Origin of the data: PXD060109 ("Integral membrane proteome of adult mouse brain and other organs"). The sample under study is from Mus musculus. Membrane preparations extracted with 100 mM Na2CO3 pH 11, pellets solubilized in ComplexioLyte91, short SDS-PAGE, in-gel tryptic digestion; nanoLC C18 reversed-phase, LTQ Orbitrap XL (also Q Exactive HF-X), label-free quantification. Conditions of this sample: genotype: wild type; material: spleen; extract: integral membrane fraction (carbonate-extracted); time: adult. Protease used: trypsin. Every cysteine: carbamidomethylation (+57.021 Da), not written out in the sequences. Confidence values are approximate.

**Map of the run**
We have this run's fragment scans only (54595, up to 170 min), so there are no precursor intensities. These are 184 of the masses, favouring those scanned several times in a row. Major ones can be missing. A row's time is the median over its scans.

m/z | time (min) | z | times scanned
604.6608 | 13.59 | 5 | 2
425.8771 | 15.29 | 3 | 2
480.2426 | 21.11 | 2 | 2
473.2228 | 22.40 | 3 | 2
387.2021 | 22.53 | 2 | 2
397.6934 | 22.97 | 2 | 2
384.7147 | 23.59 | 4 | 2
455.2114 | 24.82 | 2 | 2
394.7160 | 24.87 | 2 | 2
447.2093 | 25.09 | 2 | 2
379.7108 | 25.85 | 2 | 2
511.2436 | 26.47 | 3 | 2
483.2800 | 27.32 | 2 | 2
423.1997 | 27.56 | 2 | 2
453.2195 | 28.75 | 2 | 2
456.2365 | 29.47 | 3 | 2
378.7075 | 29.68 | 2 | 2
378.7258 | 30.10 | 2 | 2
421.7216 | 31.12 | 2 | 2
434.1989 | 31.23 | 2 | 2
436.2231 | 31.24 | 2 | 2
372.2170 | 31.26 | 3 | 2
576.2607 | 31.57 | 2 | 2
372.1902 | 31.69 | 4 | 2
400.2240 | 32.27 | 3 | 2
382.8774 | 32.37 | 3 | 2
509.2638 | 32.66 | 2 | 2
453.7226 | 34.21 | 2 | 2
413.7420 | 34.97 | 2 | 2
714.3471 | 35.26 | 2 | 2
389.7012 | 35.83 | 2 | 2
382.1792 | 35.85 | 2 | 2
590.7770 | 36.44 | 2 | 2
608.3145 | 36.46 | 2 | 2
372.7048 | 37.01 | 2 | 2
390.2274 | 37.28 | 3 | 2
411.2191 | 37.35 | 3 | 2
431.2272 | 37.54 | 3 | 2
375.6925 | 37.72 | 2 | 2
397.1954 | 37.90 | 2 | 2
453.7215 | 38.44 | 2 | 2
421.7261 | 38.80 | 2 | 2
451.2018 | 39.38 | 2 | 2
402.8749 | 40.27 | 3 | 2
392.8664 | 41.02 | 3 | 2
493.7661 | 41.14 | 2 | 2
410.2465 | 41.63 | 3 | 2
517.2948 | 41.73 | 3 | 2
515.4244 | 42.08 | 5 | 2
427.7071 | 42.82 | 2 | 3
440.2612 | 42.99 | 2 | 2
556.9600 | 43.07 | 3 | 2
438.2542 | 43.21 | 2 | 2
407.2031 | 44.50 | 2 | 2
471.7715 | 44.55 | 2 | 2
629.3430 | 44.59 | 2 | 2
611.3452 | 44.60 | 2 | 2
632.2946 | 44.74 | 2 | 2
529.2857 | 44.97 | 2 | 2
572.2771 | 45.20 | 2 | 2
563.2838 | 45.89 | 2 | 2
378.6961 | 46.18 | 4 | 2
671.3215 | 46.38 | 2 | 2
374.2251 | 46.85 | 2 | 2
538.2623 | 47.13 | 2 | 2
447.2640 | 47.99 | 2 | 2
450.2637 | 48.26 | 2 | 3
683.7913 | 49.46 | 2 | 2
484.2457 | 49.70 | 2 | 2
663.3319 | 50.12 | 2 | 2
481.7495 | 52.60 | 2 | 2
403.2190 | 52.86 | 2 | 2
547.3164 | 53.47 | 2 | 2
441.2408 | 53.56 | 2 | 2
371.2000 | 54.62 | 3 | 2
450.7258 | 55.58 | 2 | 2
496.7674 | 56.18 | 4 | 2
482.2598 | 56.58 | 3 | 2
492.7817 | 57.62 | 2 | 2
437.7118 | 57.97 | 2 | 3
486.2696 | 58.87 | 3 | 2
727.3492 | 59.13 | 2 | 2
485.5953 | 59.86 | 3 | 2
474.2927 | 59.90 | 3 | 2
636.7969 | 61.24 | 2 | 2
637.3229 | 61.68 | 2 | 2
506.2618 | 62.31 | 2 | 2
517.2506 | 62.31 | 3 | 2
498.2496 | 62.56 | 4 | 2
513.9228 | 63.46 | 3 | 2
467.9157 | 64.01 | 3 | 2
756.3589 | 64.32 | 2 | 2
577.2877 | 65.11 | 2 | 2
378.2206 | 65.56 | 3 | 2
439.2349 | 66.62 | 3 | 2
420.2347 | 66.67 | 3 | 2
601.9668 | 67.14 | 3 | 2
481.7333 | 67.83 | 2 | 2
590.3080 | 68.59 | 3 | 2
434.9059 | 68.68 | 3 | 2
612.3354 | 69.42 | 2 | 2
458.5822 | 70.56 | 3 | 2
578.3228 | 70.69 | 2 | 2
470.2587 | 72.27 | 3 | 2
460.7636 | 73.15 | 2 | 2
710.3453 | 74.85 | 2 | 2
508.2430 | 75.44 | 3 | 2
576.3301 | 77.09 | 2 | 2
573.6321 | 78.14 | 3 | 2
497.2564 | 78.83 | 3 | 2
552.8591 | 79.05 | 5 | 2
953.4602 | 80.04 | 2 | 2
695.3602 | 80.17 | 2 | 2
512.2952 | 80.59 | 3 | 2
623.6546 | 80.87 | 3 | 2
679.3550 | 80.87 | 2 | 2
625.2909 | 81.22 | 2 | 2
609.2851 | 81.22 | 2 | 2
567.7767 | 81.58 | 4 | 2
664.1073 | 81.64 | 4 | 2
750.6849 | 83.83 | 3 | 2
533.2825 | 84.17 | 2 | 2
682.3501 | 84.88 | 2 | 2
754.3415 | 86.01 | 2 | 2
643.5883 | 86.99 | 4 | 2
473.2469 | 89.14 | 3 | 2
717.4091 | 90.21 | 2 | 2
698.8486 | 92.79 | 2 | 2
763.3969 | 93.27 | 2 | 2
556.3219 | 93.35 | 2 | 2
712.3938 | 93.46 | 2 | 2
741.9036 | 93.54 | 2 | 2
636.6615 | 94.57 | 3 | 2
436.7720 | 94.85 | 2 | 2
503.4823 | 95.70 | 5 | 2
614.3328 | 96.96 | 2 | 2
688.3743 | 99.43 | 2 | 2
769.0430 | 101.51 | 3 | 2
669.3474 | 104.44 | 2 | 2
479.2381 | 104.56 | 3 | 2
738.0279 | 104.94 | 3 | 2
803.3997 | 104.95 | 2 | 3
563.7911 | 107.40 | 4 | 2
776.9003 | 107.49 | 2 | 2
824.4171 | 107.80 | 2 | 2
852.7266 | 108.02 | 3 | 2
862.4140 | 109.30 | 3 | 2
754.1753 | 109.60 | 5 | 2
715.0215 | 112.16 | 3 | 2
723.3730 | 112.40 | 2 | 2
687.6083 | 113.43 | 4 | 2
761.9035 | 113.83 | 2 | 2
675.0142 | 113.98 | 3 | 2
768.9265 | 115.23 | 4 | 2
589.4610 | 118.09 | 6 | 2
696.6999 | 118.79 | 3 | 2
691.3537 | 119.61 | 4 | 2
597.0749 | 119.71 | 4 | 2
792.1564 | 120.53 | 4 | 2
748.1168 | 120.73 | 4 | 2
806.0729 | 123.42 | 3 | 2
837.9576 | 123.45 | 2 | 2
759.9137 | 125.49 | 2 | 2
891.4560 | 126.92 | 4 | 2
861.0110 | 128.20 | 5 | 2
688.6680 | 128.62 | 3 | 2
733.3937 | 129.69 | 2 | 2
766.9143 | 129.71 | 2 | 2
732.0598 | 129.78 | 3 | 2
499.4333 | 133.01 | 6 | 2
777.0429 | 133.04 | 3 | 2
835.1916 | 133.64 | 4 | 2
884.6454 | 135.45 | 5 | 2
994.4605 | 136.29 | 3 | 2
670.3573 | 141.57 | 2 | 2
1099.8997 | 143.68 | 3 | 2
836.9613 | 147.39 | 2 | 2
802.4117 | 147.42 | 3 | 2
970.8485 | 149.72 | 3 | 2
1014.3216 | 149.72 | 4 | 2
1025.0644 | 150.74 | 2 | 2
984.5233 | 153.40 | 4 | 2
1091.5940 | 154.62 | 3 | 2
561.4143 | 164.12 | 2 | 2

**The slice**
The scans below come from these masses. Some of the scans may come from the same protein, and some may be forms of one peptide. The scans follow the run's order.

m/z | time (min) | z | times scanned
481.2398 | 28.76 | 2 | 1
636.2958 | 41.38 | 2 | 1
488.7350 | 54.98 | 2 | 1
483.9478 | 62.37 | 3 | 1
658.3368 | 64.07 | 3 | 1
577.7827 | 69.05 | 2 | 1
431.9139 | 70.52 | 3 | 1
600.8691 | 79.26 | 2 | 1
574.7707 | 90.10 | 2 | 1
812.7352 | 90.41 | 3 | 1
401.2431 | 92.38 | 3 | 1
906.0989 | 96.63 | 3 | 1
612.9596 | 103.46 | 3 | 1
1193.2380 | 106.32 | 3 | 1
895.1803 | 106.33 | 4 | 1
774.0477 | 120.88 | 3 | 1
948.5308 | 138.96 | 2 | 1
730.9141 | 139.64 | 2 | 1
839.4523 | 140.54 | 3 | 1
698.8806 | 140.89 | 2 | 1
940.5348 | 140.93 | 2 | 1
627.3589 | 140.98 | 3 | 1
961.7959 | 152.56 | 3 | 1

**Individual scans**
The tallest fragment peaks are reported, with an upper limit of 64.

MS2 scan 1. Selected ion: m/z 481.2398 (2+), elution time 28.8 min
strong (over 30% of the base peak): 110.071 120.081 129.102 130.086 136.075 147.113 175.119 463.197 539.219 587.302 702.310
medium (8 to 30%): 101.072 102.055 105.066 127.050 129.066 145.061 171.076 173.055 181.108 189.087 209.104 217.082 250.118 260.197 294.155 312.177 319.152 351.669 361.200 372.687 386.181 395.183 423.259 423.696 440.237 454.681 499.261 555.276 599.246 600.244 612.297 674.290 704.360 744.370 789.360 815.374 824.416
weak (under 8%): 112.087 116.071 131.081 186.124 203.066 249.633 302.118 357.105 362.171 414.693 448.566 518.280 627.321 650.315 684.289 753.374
Leading candidate: HAQSDYLK
Reliability: 0.99
Protein: Syntaxin-16 (Stx16, Q8BVI5)
Marked peaks: imm. Q (101.07) | imm. H (110.07) | y1-18 (129.10) | y1-17 (130.09) | imm. Y (136.08) | y1 (147.11) | a2 (181.11) | b2 (209.10) | y2 (260.20) | b3-18 (319.15) | y3 (423.26) | b5 (539.22) | y6 (753.37) | b7 (815.37) | y7 (824.42)

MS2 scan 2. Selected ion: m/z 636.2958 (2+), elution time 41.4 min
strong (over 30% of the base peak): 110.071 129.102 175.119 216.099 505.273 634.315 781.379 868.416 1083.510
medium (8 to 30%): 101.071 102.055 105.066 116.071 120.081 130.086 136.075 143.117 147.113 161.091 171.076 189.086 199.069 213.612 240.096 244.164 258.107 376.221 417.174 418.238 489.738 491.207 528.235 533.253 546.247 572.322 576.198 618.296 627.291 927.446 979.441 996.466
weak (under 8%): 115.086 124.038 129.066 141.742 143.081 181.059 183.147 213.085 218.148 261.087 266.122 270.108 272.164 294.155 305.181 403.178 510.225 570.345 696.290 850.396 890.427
Leading candidate: TSSQSFESGSVR
Reliability: 0.99
Protein: Peptide-N(4)-(N-acetyl-beta-glucosaminyl)asparagine amidase (Ngly1, Q9JI78)
Marked peaks: imm. Q (101.07) | imm. E (102.06) | imm. F (120.08) | a2 (161.09) | b2-18 (171.08) | y1 (175.12) | b2 (189.09) | internal SQ (216.10) | b3-18 (258.11) | y4 (418.24) | y9-18^2+ (489.74) | b5 (491.21) | y5 (505.27) | y10-18^2+ (533.25) | p-18^2+ (627.29) | y6 (634.32) | y7 (781.38) | y8-18 (850.40) | y8 (868.42) | y9-17 (979.44) | y9 (996.47) | y10 (1083.51)

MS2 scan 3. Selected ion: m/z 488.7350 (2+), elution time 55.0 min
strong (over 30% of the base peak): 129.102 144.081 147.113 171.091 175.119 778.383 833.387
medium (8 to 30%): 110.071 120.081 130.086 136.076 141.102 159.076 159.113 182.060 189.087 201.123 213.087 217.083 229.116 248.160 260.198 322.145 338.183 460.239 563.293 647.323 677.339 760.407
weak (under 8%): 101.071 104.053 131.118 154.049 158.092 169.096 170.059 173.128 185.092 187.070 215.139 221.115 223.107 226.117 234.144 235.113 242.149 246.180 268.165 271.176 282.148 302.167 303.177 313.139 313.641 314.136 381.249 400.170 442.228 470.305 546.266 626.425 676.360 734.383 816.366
Leading candidate: none found

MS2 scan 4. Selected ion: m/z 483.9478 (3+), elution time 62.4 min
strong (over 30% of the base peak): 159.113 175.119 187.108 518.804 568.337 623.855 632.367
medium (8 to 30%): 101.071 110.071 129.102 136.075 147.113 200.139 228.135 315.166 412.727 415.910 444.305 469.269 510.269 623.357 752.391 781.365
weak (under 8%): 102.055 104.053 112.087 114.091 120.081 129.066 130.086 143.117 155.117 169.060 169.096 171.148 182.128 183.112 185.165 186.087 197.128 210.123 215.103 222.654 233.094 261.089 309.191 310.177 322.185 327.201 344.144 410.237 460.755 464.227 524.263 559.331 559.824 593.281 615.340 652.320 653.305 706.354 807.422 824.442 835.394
Leading candidate: SVQVVLGAHDLRR
Reliability: 0.99
Protein: Neutrophil elastase (Elane, Q3UP87)
Marked peaks: imm. Q (101.07) | imm. H (110.07) | imm. R-17 (112.09) | internal GA (129.07) | a2 (159.11) | b2-18 (169.10) | y1 (175.12) | b2 (187.11) | internal VQ-28 (200.14) | y3^2+ (222.65) | internal VQ (228.14) | b3 (315.17) | internal VQV (327.20) | y7^2+ (412.73) | y3 (444.31) | y8-17^2+ (460.76) | y8^2+ (469.27) | y9^2+ (518.80) | y4 (559.33) | y10-17^2+ (559.82) | y10^2+ (568.34) | y11-18^2+ (623.36) | y11-17^2+ (623.86) | y11^2+ (632.37) | y7-17 (807.42) | y7 (824.44)

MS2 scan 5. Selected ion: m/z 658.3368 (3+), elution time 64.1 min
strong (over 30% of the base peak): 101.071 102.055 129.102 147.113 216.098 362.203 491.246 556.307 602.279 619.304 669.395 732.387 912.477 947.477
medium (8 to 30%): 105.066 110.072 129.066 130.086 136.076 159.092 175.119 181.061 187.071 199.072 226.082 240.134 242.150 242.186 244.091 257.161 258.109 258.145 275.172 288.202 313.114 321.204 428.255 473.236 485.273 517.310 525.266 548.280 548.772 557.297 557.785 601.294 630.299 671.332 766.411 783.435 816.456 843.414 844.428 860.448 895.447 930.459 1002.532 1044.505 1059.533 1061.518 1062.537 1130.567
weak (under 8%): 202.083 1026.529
Leading candidate: GAIKDALNENSQLQESQK
Reliability: 0.99
Protein: Melanoma inhibitory activity protein 2 (Mia2, Q91ZV0)
Marked peaks: a2 (101.07) | imm. E (102.06) | b2 (129.07) | y1-18 (129.10) | y1-17 (130.09) | y1 (147.11) | internal DA (187.07) | internal NS (202.08) | internal SQ (216.10) | internal NE-18 (226.08) | b3 (242.15) | internal IK (242.19) | internal NE (244.09) | y2-18 (257.16) | internal QE (258.11) | y2-17 (258.15) | y2 (275.17) | y3 (362.20) | y4-18 (473.24) | b5 (485.27) | y4 (491.25) | b11-18^2+ (548.28) | b11-17^2+ (548.77) | b6 (556.31) | y5-18 (601.29) | y5-17 (602.28) | y5 (619.30) | b7 (669.40) | y6 (732.39) | b8-17 (766.41) | b8 (783.44) | y7-17 (843.41) | y7 (860.45) | b9-17 (895.45) | b9 (912.48) | y8-17 (930.46) | y8 (947.48) | b10 (1026.53) | y9-17 (1044.51) | y9 (1061.52)

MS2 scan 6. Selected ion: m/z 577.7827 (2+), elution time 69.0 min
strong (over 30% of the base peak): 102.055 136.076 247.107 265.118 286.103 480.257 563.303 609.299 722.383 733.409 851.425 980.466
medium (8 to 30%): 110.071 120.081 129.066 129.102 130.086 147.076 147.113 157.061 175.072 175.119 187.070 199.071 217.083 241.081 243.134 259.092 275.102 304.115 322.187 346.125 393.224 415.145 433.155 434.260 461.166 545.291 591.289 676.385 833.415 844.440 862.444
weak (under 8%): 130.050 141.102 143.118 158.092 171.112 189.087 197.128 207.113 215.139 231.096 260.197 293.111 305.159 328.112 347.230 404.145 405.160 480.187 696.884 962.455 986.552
Leading candidate: EYEGLESSLK
Reliability: 0.99
Protein: Melanoma inhibitory activity protein 2 (Mia2, Q91ZV0)
Marked peaks: a1 (102.06) | y1-18 (129.10) | y1-17 (130.09) | imm. Y (136.08) | y1 (147.11) | y2 (260.20) | a2 (265.12) | b2-18 (275.10) | b2 (293.11) | y3 (347.23) | b3-18 (404.15) | y4 (434.26) | b4-18 (461.17) | y5-18 (545.29) | y5 (563.30) | y6 (676.39) | y7 (733.41) | y8-18 (844.44) | y8 (862.44)
Probable second peptide in the scan: SSEEIESAFR, charge 2, m/z 577.77; its peaks: b2 (175.07) | y1 (175.12) | b3 (304.12) | y2 (322.19) | y3 (393.22) | b4 (433.16) | y4 (480.26) | y5 (609.30) | y6 (722.38) | y7 (851.43) | y8 (980.47)

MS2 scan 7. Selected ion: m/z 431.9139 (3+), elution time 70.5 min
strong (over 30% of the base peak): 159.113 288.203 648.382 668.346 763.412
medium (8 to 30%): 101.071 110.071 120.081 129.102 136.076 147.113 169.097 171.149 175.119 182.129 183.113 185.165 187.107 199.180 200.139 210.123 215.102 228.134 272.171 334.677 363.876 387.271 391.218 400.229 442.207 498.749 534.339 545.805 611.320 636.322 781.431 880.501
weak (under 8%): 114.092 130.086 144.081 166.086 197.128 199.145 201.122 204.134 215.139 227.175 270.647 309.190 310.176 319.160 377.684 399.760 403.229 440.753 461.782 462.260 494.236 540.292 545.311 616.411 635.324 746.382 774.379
Compared with scan 4, the neutral mass is about 156.10 Da lighter. Recurring here: scan 4's b2 and y1. Shifted by that mass, divided by the ion's charge: scan 4's y3 to 288.20 (y2 here), y4 to 403.23 (y3 here), y7 to 668.35 (y6 here), y7^2+ to 334.68 (y6^2+ here), y8^2+ to 391.22 (y7^2+ here).
Leading candidate: SVQVVLGAHDLR
Reliability: 0.99
Protein: Neutrophil elastase (Elane, Q3UP87)
Marked peaks: imm. Q (101.07) | imm. H (110.07) | a2 (159.11) | b2-18 (169.10) | internal VV-28 (171.15) | y1 (175.12) | b2 (187.11) | internal VV (199.15) | internal VQ-28 (200.14) | internal VQ (228.13) | y4^2+ (270.65) | y2 (288.20) | y6^2+ (334.68) | y7^2+ (391.22) | y3 (403.23) | y8^2+ (440.75) | y4 (540.29) | y10-18^2+ (545.31) | y10-17^2+ (545.81) | y5 (611.32) | y6 (668.35) | y7-18 (763.41) | y7 (781.43) | y8 (880.50)

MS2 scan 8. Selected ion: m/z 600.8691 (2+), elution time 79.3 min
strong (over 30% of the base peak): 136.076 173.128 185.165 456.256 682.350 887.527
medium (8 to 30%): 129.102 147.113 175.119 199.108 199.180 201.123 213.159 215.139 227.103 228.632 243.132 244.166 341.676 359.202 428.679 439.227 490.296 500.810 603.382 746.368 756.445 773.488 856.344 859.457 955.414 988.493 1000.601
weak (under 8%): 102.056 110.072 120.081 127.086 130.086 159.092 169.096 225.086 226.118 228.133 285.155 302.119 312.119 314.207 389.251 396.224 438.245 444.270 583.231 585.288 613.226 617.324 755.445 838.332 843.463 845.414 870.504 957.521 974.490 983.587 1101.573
Leading candidate: SLINGILTNKK
Reliability: 0.99
Protein: 17-beta-hydroxysteroid dehydrogenase 13 (Hsd17b13, Q8VCR2)
Marked peaks: y1-18 (129.10) | y1-17 (130.09) | y1 (147.11) | a2 (173.13) | b2 (201.12) | internal ING (285.16) | b3 (314.21) | y3 (389.25) | y8^2+ (444.27) | y4 (490.30) | y9^2+ (500.81) | y5 (603.38) | y7 (773.49) | y8-17 (870.50) | y8 (887.53) | y9-17 (983.59)

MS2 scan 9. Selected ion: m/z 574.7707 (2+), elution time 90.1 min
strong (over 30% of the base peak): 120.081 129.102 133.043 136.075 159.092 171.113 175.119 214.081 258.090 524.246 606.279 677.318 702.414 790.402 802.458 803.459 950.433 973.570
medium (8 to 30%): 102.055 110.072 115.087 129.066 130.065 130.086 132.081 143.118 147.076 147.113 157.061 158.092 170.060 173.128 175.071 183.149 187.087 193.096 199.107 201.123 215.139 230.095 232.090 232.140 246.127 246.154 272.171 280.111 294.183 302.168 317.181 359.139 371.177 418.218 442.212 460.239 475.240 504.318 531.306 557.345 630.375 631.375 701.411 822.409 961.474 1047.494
Leading candidate: TPCLAMGWGR
Reliability: 0.99
Protein: Neutrophil elastase (Elane, Q3UP87)
Marked peaks: imm. C(cam) (133.04) | y1-17 (158.09) | imm. W (159.09) | a2 (171.11) | y1 (175.12) | b2 (199.11) | y2 (232.14) | b3 (359.14) | internal PCL (371.18) | y3 (418.22) | internal PCLA (442.21) | y4 (475.24) | y9^2+ (524.25) | y5 (606.28) | y6 (677.32) | y7 (790.40) | y8 (950.43) | y9 (1047.49)
Probable second peptide in the scan: SSGLTAVWVAR, charge 2, m/z 573.82; its peaks: b2 (175.07) | b3 (232.09) | y2 (246.15) | y4 (531.31) | y5 (630.38) | y6 (701.41) | y7 (802.46)

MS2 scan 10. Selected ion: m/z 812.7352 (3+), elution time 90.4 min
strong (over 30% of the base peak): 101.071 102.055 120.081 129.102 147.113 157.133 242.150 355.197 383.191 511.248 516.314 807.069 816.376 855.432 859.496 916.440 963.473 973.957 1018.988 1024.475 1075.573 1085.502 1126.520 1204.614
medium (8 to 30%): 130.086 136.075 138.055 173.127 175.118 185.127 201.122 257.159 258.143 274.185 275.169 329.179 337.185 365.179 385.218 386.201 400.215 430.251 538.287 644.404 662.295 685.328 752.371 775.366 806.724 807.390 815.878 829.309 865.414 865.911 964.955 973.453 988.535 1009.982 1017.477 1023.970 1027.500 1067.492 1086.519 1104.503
Leading candidate: [-17.0265]-QASLQSEKTEFESESQKLQQK
Reliability: 0.99
Protein: Melanoma inhibitory activity protein 2 (Mia2, Q91ZV0)
Marked peaks: imm. Q (101.07) | imm. E (102.06) | imm. F (120.08) | y1-18 (129.10) | y1-17 (130.09) | y1 (147.11) | internal SL-28 (173.13) | internal SL (201.12) | internal LQ (242.15) | y2-18 (257.16) | y2-17 (258.14) | y2 (275.17) | internal SLQ (329.18) | a4 (355.20) | b4-18 (365.18) | b4 (383.19) | y3-18 (385.22) | y3-17 (386.20) | internal ASLQ (400.22) | y7^2+ (430.25) | b5 (511.25) | y4 (516.31) | y9^2+ (538.29) | y5 (644.40) | p-18^3+ (806.72) | y7 (859.50) | y16^2+ (963.47) | y8 (988.54) | b18^2+ (1017.48) | y17-17^2+ (1018.99) | y17^2+ (1027.50) | b10-18 (1067.49) | y9 (1075.57) | b10 (1085.50) | y10 (1204.61)

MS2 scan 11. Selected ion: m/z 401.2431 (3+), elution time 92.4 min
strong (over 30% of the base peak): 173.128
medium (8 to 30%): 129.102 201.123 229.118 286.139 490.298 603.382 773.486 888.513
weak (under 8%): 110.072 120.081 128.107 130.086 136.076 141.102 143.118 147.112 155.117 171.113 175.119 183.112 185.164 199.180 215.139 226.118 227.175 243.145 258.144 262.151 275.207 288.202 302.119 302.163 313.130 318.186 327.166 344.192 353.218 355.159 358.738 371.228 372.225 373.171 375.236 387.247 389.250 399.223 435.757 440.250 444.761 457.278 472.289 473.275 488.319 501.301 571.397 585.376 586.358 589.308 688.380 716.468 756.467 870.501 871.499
Against scan 8, this peptide measures about 0.98 Da heavier. Recurring here: that scan's b2, y1, y3, y4, y5 and y7. Shifted by that mass, divided by the ion's charge: scan 8's y8 to 888.51, y8^2+ to 444.76, y9^2+ to 501.30.
Leading candidate: SLIN[+0.9840]GILTNKK
Reliability: 0.99
Protein: 17-beta-hydroxysteroid dehydrogenase 13 (Hsd17b13, Q8VCR2)
Marked peaks: y1-18 (129.10) | y1-17 (130.09) | internal GI-28 (143.12) | y1 (147.11) | internal GI (171.11) | a2 (173.13) | b2-18 (183.11) | internal LI-28 (199.18) | b2 (201.12) | internal LT (215.14) | internal LI (227.18) | internal IN[+0.9840] (229.12) | internal NK (243.15) | y2 (275.21) | internal IN[+0.9840]G (286.14) | internal TNK (344.19) | y6^2+ (358.74) | y3-17 (372.23) | y7^2+ (387.25) | y3 (389.25) | internal LIN[+0.9840]G (399.22) | y8-18^2+ (435.76) | y8^2+ (444.76) | internal LTNK (457.28) | y4-18 (472.29) | y4-17 (473.28) | y4 (490.30) | y9^2+ (501.30) | y5-18 (585.38) | y5-17 (586.36) | y5 (603.38) | y6 (716.47) | y7-17 (756.47) | y7 (773.49) | y8-18 (870.50) | y8-18 13C (871.50) | y8 (888.51)

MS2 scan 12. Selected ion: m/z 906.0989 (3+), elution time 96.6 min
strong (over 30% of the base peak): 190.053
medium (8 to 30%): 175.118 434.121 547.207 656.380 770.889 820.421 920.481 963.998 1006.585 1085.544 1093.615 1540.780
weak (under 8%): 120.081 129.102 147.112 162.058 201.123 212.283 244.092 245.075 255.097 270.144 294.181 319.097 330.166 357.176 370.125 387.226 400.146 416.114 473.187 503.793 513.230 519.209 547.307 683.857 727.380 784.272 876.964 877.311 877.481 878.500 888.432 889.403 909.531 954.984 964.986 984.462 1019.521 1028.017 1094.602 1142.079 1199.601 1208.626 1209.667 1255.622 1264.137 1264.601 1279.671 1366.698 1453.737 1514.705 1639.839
Leading candidate: [+42.0106]-M[+15.9949]EDIDQSSLVSSSADSPPRPPPAFK
Reliability: 0.99
Protein: Reticulon-4 (Rtn4, Q99P72)
Marked peaks: imm. F (120.08) | y1-18 (129.10) | y1 (147.11) | a1 (162.06) | b1 (190.05) | internal SL (201.12) | internal DQ (244.09) | internal ED (245.08) | b2-64 (255.10) | y2 (294.18) | b2 (319.10) | internal IDQ (357.18) | b3-64 (370.13) | internal SSLV (387.23) | b3-18 (416.11) | b3 (434.12) | internal EDID (473.19) | y9^2+ (503.79) | a4 (519.21) | b4 (547.21) | y10^2+ (547.31) | y6 (656.38) | y13^2+ (683.86) | y14^2+ (727.38) | y15^2+ (770.89) | y16^2+ (820.42) | y17^2+ (876.96) | b7 (877.31) | y8 (909.53) | y18^2+ (920.48) | y19-18^2+ (954.98) | y19^2+ (964.00) | y9 (1006.59) | y20-17^2+ (1019.52) | y20^2+ (1028.02) | y21^2+ (1085.54) | y10 (1093.62) | y22^2+ (1142.08) | y23^2+ (1199.60) | y11 (1208.63) | y24-17^2+ (1255.62) | y24^2+ (1264.14) | y12 (1279.67) | y13 (1366.70) | y14 (1453.74) | y15 (1540.78) | y16 (1639.84)

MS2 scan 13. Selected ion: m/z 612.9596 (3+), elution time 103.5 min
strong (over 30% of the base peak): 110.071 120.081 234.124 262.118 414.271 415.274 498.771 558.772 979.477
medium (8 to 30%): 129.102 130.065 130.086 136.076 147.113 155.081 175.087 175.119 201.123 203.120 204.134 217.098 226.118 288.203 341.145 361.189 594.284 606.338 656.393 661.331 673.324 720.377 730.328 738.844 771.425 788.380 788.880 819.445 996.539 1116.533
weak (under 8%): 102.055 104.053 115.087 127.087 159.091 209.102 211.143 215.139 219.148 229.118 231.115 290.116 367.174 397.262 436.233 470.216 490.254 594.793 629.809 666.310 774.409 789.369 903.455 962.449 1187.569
Leading candidate: NFVMSAAHCVNGLNFR
Reliability: 0.99
Protein: Neutrophil elastase (Elane, Q3UP87)
Marked peaks: imm. M (104.05) | imm. H (110.07) | imm. F (120.08) | y1 (175.12) | internal VM-28 (203.12) | internal AH (209.10) | internal VM (231.12) | a2 (234.12) | b2 (262.12) | internal MSA (290.12) | b3 (361.19) | internal SAAH (367.17) | y3 (436.23) | y9^2+ (558.77) | y10^2+ (594.28) | y5 (606.34) | y11^2+ (629.81) | y12^2+ (673.32) | y6 (720.38) | y13-17^2+ (730.33) | y13^2+ (738.84) | y14^2+ (788.38) | y14^2+ 13C (788.88) | y7 (819.45) | y8-17 (962.45) | y8 (979.48) | y9 (1116.53) | y10 (1187.57)
Probable second peptide in the scan: DLPQDPLDLAK, charge 2, m/z 612.83; its peaks: y1 (147.11) | b2 (229.12) | y6 (656.39) | b6 (666.31) | y7 (771.43) | y9 (996.54)

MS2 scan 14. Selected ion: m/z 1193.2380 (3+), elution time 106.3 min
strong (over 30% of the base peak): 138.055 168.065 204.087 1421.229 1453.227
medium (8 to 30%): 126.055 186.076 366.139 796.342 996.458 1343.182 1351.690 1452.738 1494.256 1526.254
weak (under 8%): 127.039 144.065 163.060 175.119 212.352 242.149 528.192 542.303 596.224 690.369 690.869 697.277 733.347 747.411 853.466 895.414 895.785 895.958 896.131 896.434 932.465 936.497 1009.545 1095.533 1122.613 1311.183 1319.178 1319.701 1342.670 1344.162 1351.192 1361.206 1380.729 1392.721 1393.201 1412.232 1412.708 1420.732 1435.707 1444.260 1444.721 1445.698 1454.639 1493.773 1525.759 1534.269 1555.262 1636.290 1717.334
Leading candidate: LGTNRPSPSVLQELNVTVVTNM[+15.9949]CR, carrying an N-glycan of composition HexNAc2Hex2Fuc1 (+876.322 Da) at an undetermined site
Reliability: 0.90
Protein: Neutrophil elastase (Elane, Q3UP87)
Marked peaks: oxonium HexNAc fragment (138.06) | oxonium HexNAc fragment (144.07) | oxonium HexNAc-2H2O (168.07) | y1 (175.12) | oxonium HexNAc-H2O (186.08) | oxonium HexNAc (204.09) | internal LQ (242.15) | oxonium HexHexNAc (366.14) | oxonium Hex2HexNAc (528.19) | b5 (542.30) | y4 (596.22) | b13^2+ (690.37) | b13^2+ 13C (690.87) | y5 (697.28) | y6 (796.34) | b16^2+ (853.47) | y7 (895.41) | y8-64 (932.47) | y8 (996.46) | b10 (1009.55) | y9 (1095.53) | b11 (1122.61) | Y0^2+ (1351.19) | Y1^2+ (1452.74) | Y1+Fuc^2+ (1525.76)

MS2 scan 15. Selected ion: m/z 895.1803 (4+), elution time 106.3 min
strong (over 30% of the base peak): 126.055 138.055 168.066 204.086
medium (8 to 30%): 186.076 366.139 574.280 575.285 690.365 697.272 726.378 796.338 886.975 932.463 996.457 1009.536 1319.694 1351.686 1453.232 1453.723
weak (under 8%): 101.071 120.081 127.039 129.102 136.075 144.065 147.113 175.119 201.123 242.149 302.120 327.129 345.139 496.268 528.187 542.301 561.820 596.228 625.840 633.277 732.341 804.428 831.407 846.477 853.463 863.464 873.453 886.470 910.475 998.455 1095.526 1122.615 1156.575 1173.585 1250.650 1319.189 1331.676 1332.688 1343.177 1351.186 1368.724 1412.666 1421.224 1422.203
Leading candidate: unidentified

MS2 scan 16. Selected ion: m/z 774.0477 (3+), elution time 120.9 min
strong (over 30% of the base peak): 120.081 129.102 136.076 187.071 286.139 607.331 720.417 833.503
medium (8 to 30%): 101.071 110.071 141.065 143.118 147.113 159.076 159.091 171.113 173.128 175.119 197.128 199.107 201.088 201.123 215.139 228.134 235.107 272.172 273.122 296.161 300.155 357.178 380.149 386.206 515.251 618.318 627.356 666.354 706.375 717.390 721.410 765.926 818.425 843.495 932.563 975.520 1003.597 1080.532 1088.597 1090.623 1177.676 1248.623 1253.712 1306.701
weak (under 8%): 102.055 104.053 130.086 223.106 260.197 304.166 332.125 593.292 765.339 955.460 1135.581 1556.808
Leading candidate: GEVAEMFSYESSAVILPHTPR
Reliability: 0.99
Protein: Histocompatibility 13 (H13, A3KGR9)
Marked peaks: imm. E (102.06) | imm. M (104.05) | imm. H (110.07) | imm. F (120.08) | imm. Y (136.08) | internal VA-28 (143.12) | a2 (159.08) | internal VA (171.11) | y1 (175.12) | b2 (187.07) | internal TP (199.11) | internal AE (201.09) | internal FS (235.11) | y2 (272.17) | b3 (286.14) | internal EVA (300.16) | y5^2+ (304.17) | internal AEM (332.13) | b4 (357.18) | y5 (607.33) | y6 (720.42) | y7 (833.50) | y8 (932.56) | y9 (1003.60) | y10 (1090.62) | y11 (1177.68) | y12 (1306.70) | y14 (1556.81)

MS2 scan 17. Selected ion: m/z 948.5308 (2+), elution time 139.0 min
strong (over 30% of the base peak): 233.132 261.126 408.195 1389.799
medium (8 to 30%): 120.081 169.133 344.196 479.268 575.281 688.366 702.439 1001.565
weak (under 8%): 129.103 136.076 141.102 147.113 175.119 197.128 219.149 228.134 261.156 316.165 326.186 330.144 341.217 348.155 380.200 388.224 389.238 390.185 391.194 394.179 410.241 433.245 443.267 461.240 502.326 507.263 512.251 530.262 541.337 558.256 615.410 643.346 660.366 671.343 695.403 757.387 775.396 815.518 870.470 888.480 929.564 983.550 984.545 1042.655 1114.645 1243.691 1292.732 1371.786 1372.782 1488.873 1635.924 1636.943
Leading candidate: M[+15.9949]IFVPSYINISLILEK
Reliability: 0.99
Protein: 17-beta-hydroxysteroid dehydrogenase 13 (Hsd17b13, Q8VCR2)
Marked peaks: imm. F (120.08) | y1-18 (129.10) | imm. Y (136.08) | y1 (147.11) | b2-64 (197.13) | internal IN (228.13) | a2 (233.13) | b2 (261.13) | internal PSY-18 (330.14) | internal INI (341.22) | b3-64 (344.20) | internal PSY (348.16) | a3 (380.20) | y3 (389.24) | b3-18 (390.19) | b3 (408.20) | b4-64 (443.27) | internal PSYI (461.24) | a4 (479.27) | y4 (502.33) | b4 (507.26) | internal PSYIN (575.28) | y5 (615.41) | internal PSYINI (688.37) | y12^2+ (695.40) | y6 (702.44) | y7 (815.52) | y8 (929.56) | y9 (1042.66) | y11 (1292.73) | y12-18 (1371.79) | y12-17 (1372.78) | y12 (1389.80) | y13 (1488.87) | y14 (1635.92)

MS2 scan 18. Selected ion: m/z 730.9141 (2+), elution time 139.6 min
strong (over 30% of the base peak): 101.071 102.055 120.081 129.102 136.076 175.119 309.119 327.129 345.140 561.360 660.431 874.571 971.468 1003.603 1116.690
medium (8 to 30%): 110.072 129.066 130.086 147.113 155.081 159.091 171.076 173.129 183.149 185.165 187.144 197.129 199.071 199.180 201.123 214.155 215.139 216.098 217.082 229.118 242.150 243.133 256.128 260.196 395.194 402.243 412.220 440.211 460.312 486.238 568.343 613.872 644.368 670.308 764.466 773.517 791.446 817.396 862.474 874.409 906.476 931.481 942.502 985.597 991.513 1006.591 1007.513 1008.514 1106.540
Leading candidate: ESQIETLVTSLLK
Reliability: 0.99
Protein: Melanoma inhibitory activity protein 2 (Mia2, Q91ZV0)
Marked peaks: imm. Q (101.07) | a1 (102.06) | y1-18 (129.10) | y1-17 (130.09) | y1 (147.11) | b2-18 (199.07) | b2 (217.08) | y2 (260.20) | b3-18 (327.13) | b3 (345.14) | b4-18 (440.21) | y4 (460.31) | y5 (561.36) | y11-18^2+ (613.87) | y6 (660.43) | b6-18 (670.31) | y7 (773.52) | y8 (874.57) | y9-18 (985.60) | y9 (1003.60) | y10 (1116.69)

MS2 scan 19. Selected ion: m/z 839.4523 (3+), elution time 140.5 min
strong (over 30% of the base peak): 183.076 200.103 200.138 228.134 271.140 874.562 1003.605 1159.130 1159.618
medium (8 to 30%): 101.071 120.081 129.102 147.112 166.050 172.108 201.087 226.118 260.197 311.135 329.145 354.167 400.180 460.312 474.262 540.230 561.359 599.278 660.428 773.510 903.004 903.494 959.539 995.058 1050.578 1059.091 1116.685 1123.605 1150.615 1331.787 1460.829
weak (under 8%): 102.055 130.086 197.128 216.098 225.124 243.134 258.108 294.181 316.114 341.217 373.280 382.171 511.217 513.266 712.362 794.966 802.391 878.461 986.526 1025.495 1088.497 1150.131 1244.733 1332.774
Compared with scan 18, this peptide measures about 1055.52 Da heavier. Recurring here: that scan's y2, y4, y5, y6, y7, y8, y9 and y10.
Leading candidate: AQAEQALSEKESQIETLVTSLLK
Reliability: 0.99
Protein: Melanoma inhibitory activity protein 2 (Mia2, Q91ZV0)
Marked peaks: imm. Q (101.07) | imm. E (102.06) | y1-18 (129.10) | y1-17 (130.09) | y1 (147.11) | a2 (172.11) | b2-17 (183.08) | b2 (200.10) | internal AE (201.09) | internal SQ (216.10) | internal IE-18 (225.12) | internal IE (243.13) | internal EQ (258.11) | y2 (260.20) | b3 (271.14) | internal QAE-18 (311.14) | internal QAE (329.15) | y3 (373.28) | b4-18 (382.17) | b4 (400.18) | y4 (460.31) | b5-17 (511.22) | y5 (561.36) | b6 (599.28) | y6 (660.43) | b7 (712.36) | y7 (773.51) | y14^2+ (794.97) | y8 (874.56) | y16^2+ (903.00) | y17^2+ (959.54) | y18^2+ (995.06) | y9 (1003.61) | y19-17^2+ (1050.58) | y19^2+ (1059.09) | y10 (1116.69) | y20^2+ (1123.61) | y21-18^2+ (1150.13) | y21-17^2+ (1150.62) | y21^2+ (1159.13) | y11 (1244.73) | y12 (1331.79) | y13 (1460.83)

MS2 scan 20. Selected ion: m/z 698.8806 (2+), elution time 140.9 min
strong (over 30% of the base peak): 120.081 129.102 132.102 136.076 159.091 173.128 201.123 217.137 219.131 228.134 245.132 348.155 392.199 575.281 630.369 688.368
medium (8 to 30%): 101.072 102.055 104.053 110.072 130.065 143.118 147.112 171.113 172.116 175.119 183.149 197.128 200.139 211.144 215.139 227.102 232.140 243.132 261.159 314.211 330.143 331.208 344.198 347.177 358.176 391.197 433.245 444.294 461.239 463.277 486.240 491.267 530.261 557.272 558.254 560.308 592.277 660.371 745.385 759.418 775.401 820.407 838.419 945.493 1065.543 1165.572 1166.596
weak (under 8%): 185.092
Leading candidate: MIFVPSYINISL
Reliability: 0.99
Protein: 17-beta-hydroxysteroid dehydrogenase 13 (Hsd17b13, Q8VCR2)
Marked peaks: imm. M (104.05) | imm. F (120.08) | y1 (132.10) | imm. Y (136.08) | internal PS (185.09) | internal VP (197.13) | internal IN-28 (200.14) | y2-18 (201.12) | a2 (217.14) | y2 (219.13) | internal IN (228.13) | b2 (245.13) | internal IF (261.16) | y3-18 (314.21) | internal PSY-18 (330.14) | internal FVP (344.20) | internal PSY (348.16) | internal YIN (391.20) | b3 (392.20) | internal PSYI (461.24) | a4 (463.28) | b4 (491.27) | internal PSYIN (575.28) | internal PSYINI (688.37) | b7-18 (820.41) | b7 (838.42) | b9 (1065.54)

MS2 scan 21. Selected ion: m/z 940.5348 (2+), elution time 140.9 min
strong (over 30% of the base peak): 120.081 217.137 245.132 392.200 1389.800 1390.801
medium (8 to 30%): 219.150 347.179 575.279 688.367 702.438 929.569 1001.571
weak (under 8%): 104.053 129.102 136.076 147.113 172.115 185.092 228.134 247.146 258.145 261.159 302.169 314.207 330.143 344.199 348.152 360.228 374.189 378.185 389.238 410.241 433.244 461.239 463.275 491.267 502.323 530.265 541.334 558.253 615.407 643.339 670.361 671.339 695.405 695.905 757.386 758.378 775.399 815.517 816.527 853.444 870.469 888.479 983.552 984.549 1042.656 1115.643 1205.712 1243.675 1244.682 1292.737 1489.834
Against scan 17, the neutral mass is about 15.99 Da lighter. Shared peaks include that scan's y5, y6, y7, y8, y9, y11, y12 and y12^2+. Moved by the same mass: that scan's b2 to 245.13, b3 to 392.20, b4 to 491.27.
Leading candidate: MIFVPSYINISLILEK
Reliability: 0.99
Protein: 17-beta-hydroxysteroid dehydrogenase 13 (Hsd17b13, Q8VCR2)
Marked peaks: imm. M (104.05) | imm. F (120.08) | y1-18 (129.10) | imm. Y (136.08) | y1 (147.11) | internal PS (185.09) | a2 (217.14) | internal FV-28 (219.15) | internal IN (228.13) | b2 (245.13) | internal FV (247.15) | y2-18 (258.15) | internal IF (261.16) | internal ISL (314.21) | internal PSY-18 (330.14) | internal FVP (344.20) | internal PSY (348.15) | internal IFV (360.23) | b3-18 (374.19) | y3 (389.24) | b3 (392.20) | internal PSYI (461.24) | a4 (463.28) | b4 (491.27) | y4 (502.32) | internal PSYIN (575.28) | y5 (615.41) | internal PSYINI (688.37) | y12^2+ (695.41) | y12^2+ 13C (695.91) | y6 (702.44) | y7 (815.52) | y8 (929.57) | y9 (1042.66) | y10 (1205.71) | y11 (1292.74) | y12 (1389.80) | y12 13C (1390.80)

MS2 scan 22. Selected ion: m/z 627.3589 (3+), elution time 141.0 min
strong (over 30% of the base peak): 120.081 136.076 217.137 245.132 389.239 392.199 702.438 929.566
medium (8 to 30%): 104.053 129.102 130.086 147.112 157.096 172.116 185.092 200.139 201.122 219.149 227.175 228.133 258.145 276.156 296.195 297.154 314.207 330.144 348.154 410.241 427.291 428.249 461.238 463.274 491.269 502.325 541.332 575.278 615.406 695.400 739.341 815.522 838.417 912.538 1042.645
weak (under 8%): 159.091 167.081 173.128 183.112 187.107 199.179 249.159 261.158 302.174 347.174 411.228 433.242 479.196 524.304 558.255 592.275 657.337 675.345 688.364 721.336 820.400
Same neutral mass as scan 21, in a different charge state and at about the same time. The peaks in common include that scan's y3, y4, y5, y6, y7, y8, y9 and y12^2+.
Leading candidate: MIFVPSYINISLILEK
Reliability: 0.99
Protein: 17-beta-hydroxysteroid dehydrogenase 13 (Hsd17b13, Q8VCR2)
Marked peaks: imm. M (104.05) | imm. F (120.08) | y1-18 (129.10) | y1-17 (130.09) | imm. Y (136.08) | y1 (147.11) | internal PS-28 (157.10) | internal PS-18 (167.08) | internal IS-28 (173.13) | internal IS-18 (183.11) | internal PS (185.09) | internal LI-28 (199.18) | internal IN-28 (200.14) | internal IS (201.12) | a2 (217.14) | internal LI (227.18) | internal IN (228.13) | b2 (245.13) | y2-18 (258.15) | internal IF (261.16) | y2 (276.16) | internal ISL-18 (296.20) | internal ISL (314.21) | internal PSY-18 (330.14) | internal PSY (348.15) | y3 (389.24) | b3 (392.20) | internal ISLI (427.29) | internal INIS (428.25) | internal PSYI (461.24) | a4 (463.27) | b4 (491.27) | y4 (502.33) | internal PSYIN (575.28) | y5 (615.41) | b6-18 (657.34) | b6 (675.35) | internal PSYINI (688.36) | y12^2+ (695.40) | y6 (702.44) | y7 (815.52) | b7-18 (820.40) | b7 (838.42) | y8-17 (912.54) | y8 (929.57) | y9 (1042.65)

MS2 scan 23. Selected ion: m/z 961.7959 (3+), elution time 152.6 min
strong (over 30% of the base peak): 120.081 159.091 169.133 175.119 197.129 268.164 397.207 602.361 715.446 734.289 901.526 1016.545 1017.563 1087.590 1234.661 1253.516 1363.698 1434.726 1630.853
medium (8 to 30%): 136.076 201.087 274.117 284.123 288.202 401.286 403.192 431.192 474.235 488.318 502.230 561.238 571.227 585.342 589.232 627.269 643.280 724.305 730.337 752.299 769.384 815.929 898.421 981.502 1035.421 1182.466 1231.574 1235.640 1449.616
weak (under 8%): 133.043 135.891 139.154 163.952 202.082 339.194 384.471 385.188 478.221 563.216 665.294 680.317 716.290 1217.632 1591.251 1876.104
Leading candidate: GGCGSGLYPDAFAPVAEFADWINSIIR
Reliability: 0.99
Protein: Neutrophil elastase (Elane, Q3UP87)
Marked peaks: imm. F (120.08) | imm. C(cam) (133.04) | imm. Y (136.08) | imm. W (159.09) | internal PV-28 (169.13) | y1 (175.12) | internal PV (197.13) | internal AE (201.09) | internal NS (202.08) | internal APV (268.16) | internal PDA (284.12) | y2 (288.20) | internal PVAE (397.21) | y3 (401.29) | internal PDAF (431.19) | y4 (488.32) | internal PDAFA (502.23) | b7-18 (571.23) | y5-17 (585.34) | b7 (589.23) | y5 (602.36) | y6 (715.45) | a8 (724.31) | b8-18 (734.29) | b8 (752.30) | y14^2+ (815.93) | y7 (901.53) | y8 (1016.55) | b11 (1035.42) | y9 (1087.59) | b12 (1182.47) | y10-17 (1217.63) | y10 (1234.66) | b13 (1253.52) | y11 (1363.70) | y12 (1434.73) | y14 (1630.85)

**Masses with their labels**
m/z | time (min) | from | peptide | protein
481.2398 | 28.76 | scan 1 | HAQSDYLK | Stx16
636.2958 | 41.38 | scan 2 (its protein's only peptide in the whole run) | TSSQSFESGSVR | Ngly1 (rests on one peptide)
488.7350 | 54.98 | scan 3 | unknown | -
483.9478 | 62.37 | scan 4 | SVQVVLGAHDLRR | Elane
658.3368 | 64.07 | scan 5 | GAIKDALNENSQLQESQK | Mia2
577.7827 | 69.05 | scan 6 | EYEGLESSLK | Mia2
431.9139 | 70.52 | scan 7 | SVQVVLGAHDLR | Elane
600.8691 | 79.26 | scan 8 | SLINGILTNKK | Hsd17b13
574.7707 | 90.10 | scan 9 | TPCLAMGWGR | Elane
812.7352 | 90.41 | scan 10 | [-17.0265]-QASLQSEKTEFESESQKLQQK | Mia2
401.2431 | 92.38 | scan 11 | SLIN[+0.9840]GILTNKK | Hsd17b13
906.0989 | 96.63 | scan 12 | [+42.0106]-M[+15.9949]EDIDQSSLVSSSADSPPRPPPAFK | Rtn4
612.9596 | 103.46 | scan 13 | NFVMSAAHCVNGLNFR | Elane
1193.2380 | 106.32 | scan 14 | LGTNRPSPSVLQELNVTVVTNM[+15.9949]CR, carrying an N-glycan of composition HexNAc2Hex2Fuc1 (+876.322 Da) at an undetermined site | Elane
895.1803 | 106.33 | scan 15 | unknown | -
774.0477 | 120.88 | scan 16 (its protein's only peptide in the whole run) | GEVAEMFSYESSAVILPHTPR | H13 (rests on one peptide)
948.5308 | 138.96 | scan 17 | M[+15.9949]IFVPSYINISLILEK | Hsd17b13
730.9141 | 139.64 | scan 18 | ESQIETLVTSLLK | Mia2
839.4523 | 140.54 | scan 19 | AQAEQALSEKESQIETLVTSLLK | Mia2
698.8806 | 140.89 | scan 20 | MIFVPSYINISL | Hsd17b13
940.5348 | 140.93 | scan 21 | MIFVPSYINISLILEK | Hsd17b13
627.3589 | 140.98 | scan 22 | MIFVPSYINISLILEK | Hsd17b13
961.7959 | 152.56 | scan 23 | GGCGSGLYPDAFAPVAEFADWINSIIR | Elane

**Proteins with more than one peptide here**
- Scans 4, 7, 9, 13, 14 and 23: 6 peptides of Neutrophil elastase (Elane, Q3UP87). These scans cover residues 62-90, 148-181 and 221-247 of its 265 residues.
- Scans 5, 6, 10, 18 and 19: 5 peptides of Melanoma inhibitory activity protein 2 (Mia2, Q91ZV0). These scans cover residues 692-701, 803-820, 848-870 and 956-976 of its 1396 residues.
- Scans 8, 11, 17, 20, 21 and 22: 3 peptides of 17-beta-hydroxysteroid dehydrogenase 13 (Hsd17b13, Q8VCR2). These scans cover residues 245-271 of its 304 residues.